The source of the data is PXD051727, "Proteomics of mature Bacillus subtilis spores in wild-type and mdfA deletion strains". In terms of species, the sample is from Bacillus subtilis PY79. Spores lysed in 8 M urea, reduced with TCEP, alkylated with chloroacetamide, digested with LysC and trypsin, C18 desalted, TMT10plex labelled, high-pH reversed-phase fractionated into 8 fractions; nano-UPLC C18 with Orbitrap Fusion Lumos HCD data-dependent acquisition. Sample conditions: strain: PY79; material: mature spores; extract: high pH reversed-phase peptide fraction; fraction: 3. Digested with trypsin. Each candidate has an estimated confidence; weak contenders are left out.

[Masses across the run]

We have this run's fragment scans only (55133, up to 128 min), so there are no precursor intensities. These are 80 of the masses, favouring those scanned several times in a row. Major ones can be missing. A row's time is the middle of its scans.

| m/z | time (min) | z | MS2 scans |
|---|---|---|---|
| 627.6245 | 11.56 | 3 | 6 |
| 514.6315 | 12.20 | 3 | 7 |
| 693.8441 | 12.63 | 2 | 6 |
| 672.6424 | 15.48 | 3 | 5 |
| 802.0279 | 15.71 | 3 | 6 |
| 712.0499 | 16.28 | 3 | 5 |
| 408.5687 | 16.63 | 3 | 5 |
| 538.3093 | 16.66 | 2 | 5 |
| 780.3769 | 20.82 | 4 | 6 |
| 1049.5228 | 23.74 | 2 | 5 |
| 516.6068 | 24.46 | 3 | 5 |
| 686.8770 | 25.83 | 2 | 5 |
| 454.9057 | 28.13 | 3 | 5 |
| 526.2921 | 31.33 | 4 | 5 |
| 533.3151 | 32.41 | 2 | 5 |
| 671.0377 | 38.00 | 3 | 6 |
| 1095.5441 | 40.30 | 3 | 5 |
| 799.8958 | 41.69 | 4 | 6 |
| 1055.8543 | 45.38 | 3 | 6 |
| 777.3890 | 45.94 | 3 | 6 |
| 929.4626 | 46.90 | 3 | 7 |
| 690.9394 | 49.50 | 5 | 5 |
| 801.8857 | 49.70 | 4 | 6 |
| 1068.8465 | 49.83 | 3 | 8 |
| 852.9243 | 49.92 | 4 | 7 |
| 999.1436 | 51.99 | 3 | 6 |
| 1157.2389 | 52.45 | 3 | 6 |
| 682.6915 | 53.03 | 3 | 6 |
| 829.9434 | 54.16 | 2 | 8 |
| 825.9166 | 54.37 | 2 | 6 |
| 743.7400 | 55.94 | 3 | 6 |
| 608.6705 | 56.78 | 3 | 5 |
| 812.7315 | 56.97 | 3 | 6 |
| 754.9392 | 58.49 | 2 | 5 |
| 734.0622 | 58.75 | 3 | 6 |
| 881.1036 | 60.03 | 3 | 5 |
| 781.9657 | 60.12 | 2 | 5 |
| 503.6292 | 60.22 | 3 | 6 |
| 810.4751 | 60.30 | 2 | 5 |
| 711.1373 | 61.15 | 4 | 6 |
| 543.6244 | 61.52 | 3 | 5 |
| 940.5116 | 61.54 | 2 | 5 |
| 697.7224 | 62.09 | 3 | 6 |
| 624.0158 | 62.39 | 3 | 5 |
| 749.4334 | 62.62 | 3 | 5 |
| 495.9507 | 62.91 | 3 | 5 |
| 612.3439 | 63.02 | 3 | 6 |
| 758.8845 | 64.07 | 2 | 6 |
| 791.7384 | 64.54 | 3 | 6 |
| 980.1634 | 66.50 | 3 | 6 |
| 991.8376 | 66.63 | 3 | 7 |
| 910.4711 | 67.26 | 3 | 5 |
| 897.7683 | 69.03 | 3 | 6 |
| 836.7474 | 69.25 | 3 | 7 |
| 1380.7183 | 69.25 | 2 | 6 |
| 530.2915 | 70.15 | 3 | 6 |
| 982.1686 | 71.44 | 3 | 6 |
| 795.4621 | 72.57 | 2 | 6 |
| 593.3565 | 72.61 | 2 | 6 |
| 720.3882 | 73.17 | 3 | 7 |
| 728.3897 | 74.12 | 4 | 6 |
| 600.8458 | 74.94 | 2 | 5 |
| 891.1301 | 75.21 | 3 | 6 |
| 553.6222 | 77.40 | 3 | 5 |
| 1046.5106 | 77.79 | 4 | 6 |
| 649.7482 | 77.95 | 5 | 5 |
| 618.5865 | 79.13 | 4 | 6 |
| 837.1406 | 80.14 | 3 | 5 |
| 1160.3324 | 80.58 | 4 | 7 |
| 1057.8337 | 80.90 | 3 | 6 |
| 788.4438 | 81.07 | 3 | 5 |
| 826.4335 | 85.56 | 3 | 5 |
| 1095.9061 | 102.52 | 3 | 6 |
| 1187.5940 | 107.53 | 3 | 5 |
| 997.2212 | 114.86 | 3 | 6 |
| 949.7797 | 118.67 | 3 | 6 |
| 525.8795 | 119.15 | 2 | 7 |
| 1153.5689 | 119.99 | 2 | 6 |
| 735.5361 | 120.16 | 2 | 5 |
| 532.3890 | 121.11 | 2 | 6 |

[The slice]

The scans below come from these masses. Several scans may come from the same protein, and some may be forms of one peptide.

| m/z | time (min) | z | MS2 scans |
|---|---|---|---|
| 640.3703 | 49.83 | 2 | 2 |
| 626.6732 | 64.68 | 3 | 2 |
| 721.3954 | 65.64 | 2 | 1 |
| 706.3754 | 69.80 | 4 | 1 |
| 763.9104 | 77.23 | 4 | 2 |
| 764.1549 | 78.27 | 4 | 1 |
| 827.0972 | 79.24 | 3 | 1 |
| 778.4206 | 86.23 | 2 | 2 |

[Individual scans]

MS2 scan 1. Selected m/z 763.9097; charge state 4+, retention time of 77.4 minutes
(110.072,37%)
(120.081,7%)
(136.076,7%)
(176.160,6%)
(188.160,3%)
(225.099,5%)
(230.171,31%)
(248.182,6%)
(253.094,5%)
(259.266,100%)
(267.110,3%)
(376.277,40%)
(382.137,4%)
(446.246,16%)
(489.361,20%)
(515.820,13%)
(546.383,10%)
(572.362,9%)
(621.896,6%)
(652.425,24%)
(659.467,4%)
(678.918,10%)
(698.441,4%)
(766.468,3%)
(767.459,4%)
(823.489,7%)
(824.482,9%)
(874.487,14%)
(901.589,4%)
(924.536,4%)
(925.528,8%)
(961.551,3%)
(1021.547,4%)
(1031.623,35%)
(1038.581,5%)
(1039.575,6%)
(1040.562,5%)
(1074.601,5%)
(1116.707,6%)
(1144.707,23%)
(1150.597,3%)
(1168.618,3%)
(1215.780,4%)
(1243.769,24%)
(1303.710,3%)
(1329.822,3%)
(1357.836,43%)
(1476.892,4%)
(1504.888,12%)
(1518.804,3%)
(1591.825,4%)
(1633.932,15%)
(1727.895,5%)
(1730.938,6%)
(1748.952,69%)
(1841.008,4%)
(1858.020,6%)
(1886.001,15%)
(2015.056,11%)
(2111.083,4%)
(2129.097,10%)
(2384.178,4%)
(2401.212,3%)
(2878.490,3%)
Annotated peaks: 376.277 is y1 +K[TMT6plex], 489.361 is y2 +L, 652.425 is y3 +Y, 766.468 is y4 +N, 823.489 is y5 +G, 924.536 is y6 +T, 1038.581 is y7 +N, 446.246 is b2 +[TMT6plex]-TN[Deamidated], 1031.623 is b5 +K[TMT6plex]VE, 1144.707 is b6 +I, 1243.769 is b7 +V, 1504.888 is b9 +NF, 1633.932 is b10 +E, 1748.952 is b11 +D, 1886.001 is b12 +H, 2015.056 is b13 +E, 2129.097 is b14 +N, 2401.212 is b17 +TGN, 1021.547 is y7-17, 1150.597 is y8-17, 1730.938 is b11-18, 2111.083 is b14-18, 2384.178 is b17-17, 1116.707 is a6, 1215.780 is a7, 1476.892 is a9, 1858.020 is a12, 225.099 is internal-DH-28, 253.094 is internal-DH, 267.110 is internal-HE, 382.137 is internal-EDH, 572.362 is internal-N[Deamidated]K[TMT6plex]V, 110.072 is immonium H, 120.081 is immonium F, 136.076 is immonium Y, 230.171 is whole tag
Possible sequences:
  [TMT6plex]-TN[Deamidated]K[TMT6plex]VEIVNFEDHENTGNYLK[TMT6plex], fair, 65%
  [TMT6plex]-TNK[TMT6plex]VEIVN[Deamidated]FEDHENTGNYLK[TMT6plex], speculative, 15%
  [TMT6plex]-TNK[TMT6plex]VEIVNFEDHEN[Deamidated]TGNYLK[TMT6plex], speculative, 10%

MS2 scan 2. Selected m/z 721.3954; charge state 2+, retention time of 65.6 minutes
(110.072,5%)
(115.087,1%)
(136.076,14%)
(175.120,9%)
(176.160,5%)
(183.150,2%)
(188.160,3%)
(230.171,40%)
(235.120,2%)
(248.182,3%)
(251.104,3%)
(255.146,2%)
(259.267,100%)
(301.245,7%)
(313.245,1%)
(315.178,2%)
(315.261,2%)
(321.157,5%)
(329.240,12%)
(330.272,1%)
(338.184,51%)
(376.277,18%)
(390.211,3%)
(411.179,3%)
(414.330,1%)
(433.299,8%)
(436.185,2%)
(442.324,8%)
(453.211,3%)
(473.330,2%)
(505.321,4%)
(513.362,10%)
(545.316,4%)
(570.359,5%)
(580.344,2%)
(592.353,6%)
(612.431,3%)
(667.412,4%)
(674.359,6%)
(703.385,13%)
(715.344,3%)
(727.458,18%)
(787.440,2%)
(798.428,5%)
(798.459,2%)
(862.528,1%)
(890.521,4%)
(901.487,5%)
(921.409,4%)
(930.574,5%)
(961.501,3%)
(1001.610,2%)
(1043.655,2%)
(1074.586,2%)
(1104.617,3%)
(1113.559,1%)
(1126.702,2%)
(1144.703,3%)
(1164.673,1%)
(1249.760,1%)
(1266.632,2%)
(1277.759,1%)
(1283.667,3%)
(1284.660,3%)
Annotated peaks: 175.120 is y1 +R, 338.184 is y2 +Y, 453.211 is y3 +N[Deamidated], 715.344 is y5 +YV, 1113.559 is y9, 329.240 is b1 +[TMT6plex]-V, 442.324 is b2 +I, 513.362 is b3 +A, 612.431 is b4 +V, 727.458 is b5 +D, 890.521 is b6 +Y, 1104.617 is b8 +VN[Deamidated], 321.157 is y2-17, 436.185 is y3-17, 301.245 is a1, 414.330 is a2, 862.528 is a6, 136.076 is immonium Y, 230.171 is whole tag
Possible sequences:
  [TMT6plex]-VIAVDYVN[Deamidated]YR, firm, 99%

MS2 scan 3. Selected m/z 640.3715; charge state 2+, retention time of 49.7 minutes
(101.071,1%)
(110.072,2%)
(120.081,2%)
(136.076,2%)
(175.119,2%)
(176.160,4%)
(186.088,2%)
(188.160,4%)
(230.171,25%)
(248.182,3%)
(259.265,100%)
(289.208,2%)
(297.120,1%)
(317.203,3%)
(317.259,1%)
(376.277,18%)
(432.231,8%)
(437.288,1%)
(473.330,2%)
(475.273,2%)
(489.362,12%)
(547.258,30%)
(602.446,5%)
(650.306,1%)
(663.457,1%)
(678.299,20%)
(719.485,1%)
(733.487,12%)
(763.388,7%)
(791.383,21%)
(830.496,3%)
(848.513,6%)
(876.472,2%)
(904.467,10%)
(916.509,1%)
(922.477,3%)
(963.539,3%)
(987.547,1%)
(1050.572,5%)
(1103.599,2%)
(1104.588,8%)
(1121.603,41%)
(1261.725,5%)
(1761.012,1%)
Annotated peaks: 376.277 is y1 +K[TMT6plex], 489.362 is y2 +I, 602.446 is y3 +I, 733.487 is y4 +M, 848.513 is y5 +D, 963.539 is y6 +D, 317.203 is b1 +[TMT6plex]-S, 432.231 is b2 +D, 547.258 is b3 +D, 678.299 is b4 +M, 791.383 is b5 +I, 904.467 is b6 +I, 830.496 is y5-18, 289.208 is a1, 650.306 is a4, 763.388 is a5, 876.472 is a6, 230.171 is whole tag
Possible sequences:
  [TMT6plex]-SDDMIIK[TMT6plex], firm, 99%

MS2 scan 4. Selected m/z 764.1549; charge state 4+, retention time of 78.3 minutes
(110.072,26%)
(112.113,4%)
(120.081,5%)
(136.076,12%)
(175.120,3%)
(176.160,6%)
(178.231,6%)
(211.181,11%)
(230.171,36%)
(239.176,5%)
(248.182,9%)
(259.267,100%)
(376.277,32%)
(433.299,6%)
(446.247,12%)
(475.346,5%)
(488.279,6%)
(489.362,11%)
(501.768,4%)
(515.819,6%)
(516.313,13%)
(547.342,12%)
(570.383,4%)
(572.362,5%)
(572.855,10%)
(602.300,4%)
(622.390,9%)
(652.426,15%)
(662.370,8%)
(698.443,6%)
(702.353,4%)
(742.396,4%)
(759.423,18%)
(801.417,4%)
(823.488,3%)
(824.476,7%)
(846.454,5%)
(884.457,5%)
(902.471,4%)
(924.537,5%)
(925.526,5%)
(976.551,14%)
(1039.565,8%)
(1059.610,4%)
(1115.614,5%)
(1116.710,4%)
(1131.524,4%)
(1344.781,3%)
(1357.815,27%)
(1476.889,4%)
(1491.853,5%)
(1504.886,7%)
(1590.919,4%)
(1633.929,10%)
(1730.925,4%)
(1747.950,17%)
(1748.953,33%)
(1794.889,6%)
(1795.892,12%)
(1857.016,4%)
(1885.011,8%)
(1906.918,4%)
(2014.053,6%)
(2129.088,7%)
Annotated peaks: 376.277 is y1 +K[TMT6plex], 489.362 is y2 +L, 652.426 is y3 +Y, 824.476 is y5 +GN[Deamidated], 925.526 is y6 +T, 1039.565 is y7 +N, 446.247 is b2 +[TMT6plex]-TN[Deamidated], 516.313 is b5(2+) +K[TMT6plex]VE, 572.855 is b6(2+) +I, 622.390 is b7(2+) +V, 1357.815 is b8 +N, 1504.886 is b9 +F, 1633.929 is b10 +E, 1748.953 is b11 +D, 2129.088 is b14 +HEN, 1476.889 is a9, 572.362 is internal-N[Deamidated]K[TMT6plex]V, 110.072 is immonium H, 120.081 is immonium F, 136.076 is immonium Y, 230.171 is whole tag
Possible sequences:
  [TMT6plex]-TN[Deamidated]K[TMT6plex]VEIVNFEDHENTGN[Deamidated]YLK[TMT6plex], fair, 70%
  [TMT6plex]-TN[Deamidated]K[TMT6plex]VEIVNFEDHEN[Deamidated]TGNYLK[TMT6plex], speculative, 25%

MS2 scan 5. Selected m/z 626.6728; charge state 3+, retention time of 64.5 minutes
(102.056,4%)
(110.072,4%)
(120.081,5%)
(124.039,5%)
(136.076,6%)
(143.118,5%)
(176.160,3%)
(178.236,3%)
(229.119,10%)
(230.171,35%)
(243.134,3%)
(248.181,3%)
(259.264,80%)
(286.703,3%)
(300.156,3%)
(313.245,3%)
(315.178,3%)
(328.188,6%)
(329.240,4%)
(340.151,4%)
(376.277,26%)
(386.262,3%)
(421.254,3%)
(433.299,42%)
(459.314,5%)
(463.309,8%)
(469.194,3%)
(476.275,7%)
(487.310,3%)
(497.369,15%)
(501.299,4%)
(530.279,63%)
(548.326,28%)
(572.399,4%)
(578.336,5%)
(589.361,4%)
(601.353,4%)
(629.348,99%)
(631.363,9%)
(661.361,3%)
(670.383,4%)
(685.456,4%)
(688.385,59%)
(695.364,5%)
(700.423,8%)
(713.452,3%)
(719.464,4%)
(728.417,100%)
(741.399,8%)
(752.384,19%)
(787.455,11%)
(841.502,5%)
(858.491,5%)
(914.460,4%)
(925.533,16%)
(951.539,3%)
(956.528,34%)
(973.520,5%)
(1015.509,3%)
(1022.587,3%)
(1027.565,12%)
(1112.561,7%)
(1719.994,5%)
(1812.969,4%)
Annotated peaks: 376.277 is y1 +K[TMT6plex], 433.299 is y2 +G, 548.326 is y3 +D, 695.364 is y4 +M[Oxidation], 752.384 is y5 +G, 530.279 is b4, 629.348 is b5 +V, 728.417 is b6 +V, 841.502 is b7 +I, 956.528 is b8 +D, 1027.565 is b9 +A, 631.363 is y4-64, 688.385 is y5-64, 787.455 is y6-64, 858.491 is y7-64, 973.520 is y8-64, 601.353 is a5, 700.423 is a6, 229.119 is internal-ID, 300.156 is internal-IDA, 328.188 is internal-VID, 230.171 is whole tag
Possible sequences:
  [TMT6plex]-GGADVVIDAVGM[Oxidation]DGK[TMT6plex], firm, 99%

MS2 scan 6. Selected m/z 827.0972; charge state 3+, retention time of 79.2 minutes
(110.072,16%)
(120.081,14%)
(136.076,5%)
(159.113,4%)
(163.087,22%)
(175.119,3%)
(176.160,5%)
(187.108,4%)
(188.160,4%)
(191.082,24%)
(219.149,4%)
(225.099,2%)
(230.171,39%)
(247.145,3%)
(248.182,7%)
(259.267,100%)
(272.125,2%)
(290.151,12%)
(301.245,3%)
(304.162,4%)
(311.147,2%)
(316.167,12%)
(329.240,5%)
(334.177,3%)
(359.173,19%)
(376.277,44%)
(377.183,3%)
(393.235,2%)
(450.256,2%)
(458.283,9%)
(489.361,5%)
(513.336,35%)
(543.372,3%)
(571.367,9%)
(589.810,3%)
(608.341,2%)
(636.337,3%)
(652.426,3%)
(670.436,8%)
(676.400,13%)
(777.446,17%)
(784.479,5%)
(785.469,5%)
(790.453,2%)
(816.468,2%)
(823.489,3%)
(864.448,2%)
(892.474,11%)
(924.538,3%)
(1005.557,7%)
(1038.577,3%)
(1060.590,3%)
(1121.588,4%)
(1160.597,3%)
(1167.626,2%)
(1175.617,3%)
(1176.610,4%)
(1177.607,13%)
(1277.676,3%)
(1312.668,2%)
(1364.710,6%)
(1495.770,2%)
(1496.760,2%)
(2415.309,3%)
Annotated peaks: 376.277 is y1 +K[TMT6plex], 489.361 is y2 +L, 652.426 is y3 +Y, 823.489 is y5 +GN, 924.538 is y6 +T, 1038.577 is y7 +N, 1167.626 is y8 +E, 329.240 is b1 +[TMT6plex]-V, 458.283 is b2 +E, 571.367 is b3 +I, 670.436 is b4 +V, 784.479 is b5 +N, 1060.590 is b7 +FE, 1175.617 is b8 +D, 1312.668 is b9 +H, 301.245 is a1, 543.372 is a3, 110.072 is immonium H, 120.081 is immonium F, 136.076 is immonium Y, 230.171 is whole tag
Possible sequences:
  [TMT6plex]-VEIVNFEDHENTGNYLK[TMT6plex], firm, 99%

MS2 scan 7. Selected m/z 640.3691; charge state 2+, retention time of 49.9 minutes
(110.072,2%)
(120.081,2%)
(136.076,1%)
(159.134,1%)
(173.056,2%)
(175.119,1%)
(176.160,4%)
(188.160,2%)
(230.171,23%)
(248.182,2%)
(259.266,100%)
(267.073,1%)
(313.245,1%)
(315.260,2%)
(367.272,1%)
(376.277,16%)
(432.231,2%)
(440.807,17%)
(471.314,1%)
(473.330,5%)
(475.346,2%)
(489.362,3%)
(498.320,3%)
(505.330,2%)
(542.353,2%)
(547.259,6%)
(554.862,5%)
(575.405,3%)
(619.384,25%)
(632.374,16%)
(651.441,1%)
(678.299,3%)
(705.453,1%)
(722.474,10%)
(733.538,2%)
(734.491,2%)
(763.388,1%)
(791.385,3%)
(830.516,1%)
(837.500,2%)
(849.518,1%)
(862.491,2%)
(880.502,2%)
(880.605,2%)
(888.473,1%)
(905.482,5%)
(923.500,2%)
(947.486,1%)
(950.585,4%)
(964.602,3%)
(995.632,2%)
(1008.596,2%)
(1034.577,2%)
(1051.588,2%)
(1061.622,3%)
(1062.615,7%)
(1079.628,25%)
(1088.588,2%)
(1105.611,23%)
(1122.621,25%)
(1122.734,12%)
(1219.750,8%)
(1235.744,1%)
The same precursor as scan 3 and at about the same time. Recurring here: that scan's b2, b3, b4, b5, y1 and y2.
Annotated peaks: 376.277 is y1 +K[TMT6plex], 489.362 is y2 +I, 432.231 is b2 +[TMT6plex]-SD, 547.259 is b3 +D, 678.299 is b4 +M, 791.385 is b5 +I, 763.388 is a5, 230.171 is whole tag
Possible sequences:
  [TMT6plex]-SDDMIIK[TMT6plex], good, 90%

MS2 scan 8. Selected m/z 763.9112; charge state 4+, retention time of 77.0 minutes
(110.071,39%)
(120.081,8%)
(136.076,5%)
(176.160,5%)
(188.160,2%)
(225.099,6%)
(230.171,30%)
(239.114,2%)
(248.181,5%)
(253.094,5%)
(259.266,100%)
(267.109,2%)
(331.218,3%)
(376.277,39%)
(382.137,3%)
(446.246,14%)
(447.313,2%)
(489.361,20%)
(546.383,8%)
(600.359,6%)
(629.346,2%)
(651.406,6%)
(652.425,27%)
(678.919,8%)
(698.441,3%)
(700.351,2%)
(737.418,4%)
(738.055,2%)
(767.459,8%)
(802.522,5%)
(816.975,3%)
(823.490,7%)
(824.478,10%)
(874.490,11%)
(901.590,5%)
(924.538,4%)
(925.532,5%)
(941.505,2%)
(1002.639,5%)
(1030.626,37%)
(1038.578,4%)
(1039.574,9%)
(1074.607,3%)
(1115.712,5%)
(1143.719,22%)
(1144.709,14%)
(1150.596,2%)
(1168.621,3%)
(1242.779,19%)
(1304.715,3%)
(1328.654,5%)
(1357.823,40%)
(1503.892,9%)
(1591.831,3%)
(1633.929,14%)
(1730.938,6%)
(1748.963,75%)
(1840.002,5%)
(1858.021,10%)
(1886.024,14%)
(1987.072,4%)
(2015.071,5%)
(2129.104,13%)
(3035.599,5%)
Relative to scan 6, this peptide measures about 573.35 Da heavier. Recurring here: scan 6's y1, y2, y3, y5 and y6.
Annotated peaks: 376.277 is y1 +K[TMT6plex], 489.361 is y2 +L, 652.425 is y3 +Y, 823.490 is y5 +GN, 924.538 is y6 +T, 1039.574 is y7 +N[Deamidated], 331.218 is b1 +[TMT6plex]-T, 802.522 is b3 +NK[TMT6plex], 901.590 is b4 +V, 1030.626 is b5 +E, 1143.719 is b6 +I, 1242.779 is b7 +V, 678.919 is b8(2+) +N, 1503.892 is b9 +F, 816.975 is b10(2+) +E, 874.490 is b11(2+) +D, 2129.104 is b14 +HEN[Deamidated], 1150.596 is y8-18, 1730.938 is b11-17, 1002.639 is a5, 225.099 is internal-DH-28, 239.114 is internal-HE-28, 253.094 is internal-DH, 267.109 is internal-HE, 382.137 is internal-EDH, 110.071 is immonium H, 120.081 is immonium F, 136.076 is immonium Y, 230.171 is whole tag
Possible sequences:
  [TMT6plex]-TNK[TMT6plex]VEIVNFEDHEN[Deamidated]TGNYLK[TMT6plex], tentative, 50%
  [TMT6plex]-TNK[TMT6plex]VEIVNFEDHENTGN[Deamidated]YLK[TMT6plex], tentative, 45%

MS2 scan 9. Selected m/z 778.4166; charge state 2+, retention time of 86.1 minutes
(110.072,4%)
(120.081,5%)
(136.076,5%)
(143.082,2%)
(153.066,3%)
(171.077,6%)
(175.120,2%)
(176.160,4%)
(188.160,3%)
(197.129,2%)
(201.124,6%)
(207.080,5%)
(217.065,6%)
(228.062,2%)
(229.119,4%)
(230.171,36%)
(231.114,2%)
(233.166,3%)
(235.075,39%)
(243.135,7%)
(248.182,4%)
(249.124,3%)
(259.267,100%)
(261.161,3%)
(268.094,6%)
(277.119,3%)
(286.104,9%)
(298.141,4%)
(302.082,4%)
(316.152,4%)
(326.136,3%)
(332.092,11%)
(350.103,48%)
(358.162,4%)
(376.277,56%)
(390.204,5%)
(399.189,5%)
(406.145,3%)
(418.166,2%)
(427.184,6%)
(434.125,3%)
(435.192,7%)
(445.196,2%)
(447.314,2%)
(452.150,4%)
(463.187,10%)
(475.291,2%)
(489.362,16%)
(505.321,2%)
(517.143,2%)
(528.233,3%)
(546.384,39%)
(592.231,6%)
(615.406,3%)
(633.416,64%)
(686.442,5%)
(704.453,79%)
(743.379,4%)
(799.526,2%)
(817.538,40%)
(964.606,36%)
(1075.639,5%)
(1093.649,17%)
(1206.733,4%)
Annotated peaks: 376.277 is y1 +K[TMT6plex], 489.362 is y2 +L, 546.384 is y3 +G, 633.416 is y4 +S, 704.453 is y5 +A, 817.538 is y6 +L, 964.606 is y7 +F, 1093.649 is y8 +E, 1206.733 is y9 +L, 235.075 is b2 +M[Oxidation]S, 350.103 is b3 +D, 463.187 is b4 +L, 592.231 is b5 +E, 615.406 is y4-18, 686.442 is y5-18, 799.526 is y6-18, 1075.639 is y8-18, 171.077 is b2-64, 217.065 is b2-18, 286.104 is b3-64, 332.092 is b3-18, 399.189 is b4-64, 528.233 is b5-64, 207.080 is a2, 435.192 is a4, 201.124 is internal-DL-28, 229.119 is internal-DL, 233.166 is internal-FL-28, 243.135 is internal-LE, 249.124 is internal-EF-28, 261.161 is internal-FL, 277.119 is internal-EF, 298.141 is internal-SDL-18, 316.152 is internal-SDL, 358.162 is internal-DLE, 390.204 is internal-LEF, 445.196 is internal-SDLE, 120.081 is immonium F, 230.171 is whole tag
Possible sequences:
  M[Oxidation]SDLEFLASGLK[TMT6plex], firm, 99%

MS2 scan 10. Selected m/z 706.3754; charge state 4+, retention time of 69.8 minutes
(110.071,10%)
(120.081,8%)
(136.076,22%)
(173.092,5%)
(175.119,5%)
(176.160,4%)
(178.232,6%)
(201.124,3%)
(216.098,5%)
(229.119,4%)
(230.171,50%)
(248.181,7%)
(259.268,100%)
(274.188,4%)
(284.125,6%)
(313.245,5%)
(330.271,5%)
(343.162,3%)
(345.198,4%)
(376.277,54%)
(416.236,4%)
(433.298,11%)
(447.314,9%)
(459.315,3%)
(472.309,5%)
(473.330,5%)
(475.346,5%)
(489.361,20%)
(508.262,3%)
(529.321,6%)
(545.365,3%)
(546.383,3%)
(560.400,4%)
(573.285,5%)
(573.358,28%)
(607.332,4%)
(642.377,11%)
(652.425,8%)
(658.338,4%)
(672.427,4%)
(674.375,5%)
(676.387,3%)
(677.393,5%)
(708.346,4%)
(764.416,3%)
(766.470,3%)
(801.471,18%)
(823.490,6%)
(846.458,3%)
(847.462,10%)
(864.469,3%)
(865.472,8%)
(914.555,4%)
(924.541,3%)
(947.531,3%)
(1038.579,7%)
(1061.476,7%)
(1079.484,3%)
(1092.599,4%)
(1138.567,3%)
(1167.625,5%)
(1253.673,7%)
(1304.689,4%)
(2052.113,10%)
Against scan 6, this peptide measures about 343.20 Da heavier. The peaks in common include that scan's y1, y2, y3, y5, y6, y7 and y8. Moved by the same mass: scan 6's b1 to 672.427 (b4 here), b2 to 801.471 (b5 here), b3 to 914.555 (b6 here).
Annotated peaks: 376.277 is y1 +K[TMT6plex], 489.361 is y2 +L, 652.425 is y3 +Y, 766.470 is y4 +N, 823.490 is y5 +G, 924.541 is y6 +T, 1038.579 is y7 +N, 1167.625 is y8 +E, 1304.689 is y9 +H, 216.098 is b2 +TN, 573.358 is b3 +K[TMT6plex], 672.427 is b4 +V, 801.471 is b5 +E, 914.555 is b6 +I, 545.365 is a3, 110.071 is immonium H, 120.081 is immonium F, 136.076 is immonium Y, 230.171 is whole tag
Possible sequences:
  TNK[TMT6plex]VEIVNFEDHENTGNYLK[TMT6plex], firm, 99%

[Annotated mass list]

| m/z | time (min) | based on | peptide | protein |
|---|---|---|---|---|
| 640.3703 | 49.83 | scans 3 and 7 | [TMT6plex]-SDDMIIK[TMT6plex] | adhB |
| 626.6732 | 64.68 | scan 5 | [TMT6plex]-GGADVVIDAVGM[Oxidation]DGK[TMT6plex] | adhB |
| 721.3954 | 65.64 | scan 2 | [TMT6plex]-VIAVDYVN[Deamidated]YR | adhB |
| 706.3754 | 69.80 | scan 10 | TNK[TMT6plex]VEIVNFEDHENTGNYLK[TMT6plex] | adhB |
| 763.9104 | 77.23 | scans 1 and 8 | [TMT6plex]-TN[Deamidated]K[TMT6plex]VEIVNFEDHENTGNYLK[TMT6plex] (site uncertain) | adhB |
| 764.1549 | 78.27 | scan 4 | [TMT6plex]-TN[Deamidated]K[TMT6plex]VEIVNFEDHENTGN[Deamidated]YLK[TMT6plex] (site uncertain) | adhB |
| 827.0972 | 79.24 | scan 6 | [TMT6plex]-VEIVNFEDHENTGNYLK[TMT6plex] | adhB |
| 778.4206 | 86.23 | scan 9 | M[Oxidation]SDLEFLASGLK[TMT6plex] | adhB |

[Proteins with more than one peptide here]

- Scans 1, 2, 3, 4, 5, 6, 7, 8, 9 and 10: 6 peptides of Uncharacterized zinc-type alcohol dehydrogenase-like protein AdhB (adhB, O06012). These scans cover residues 25-31, 206-215, 222-241 and 246-272 of its 378 residues.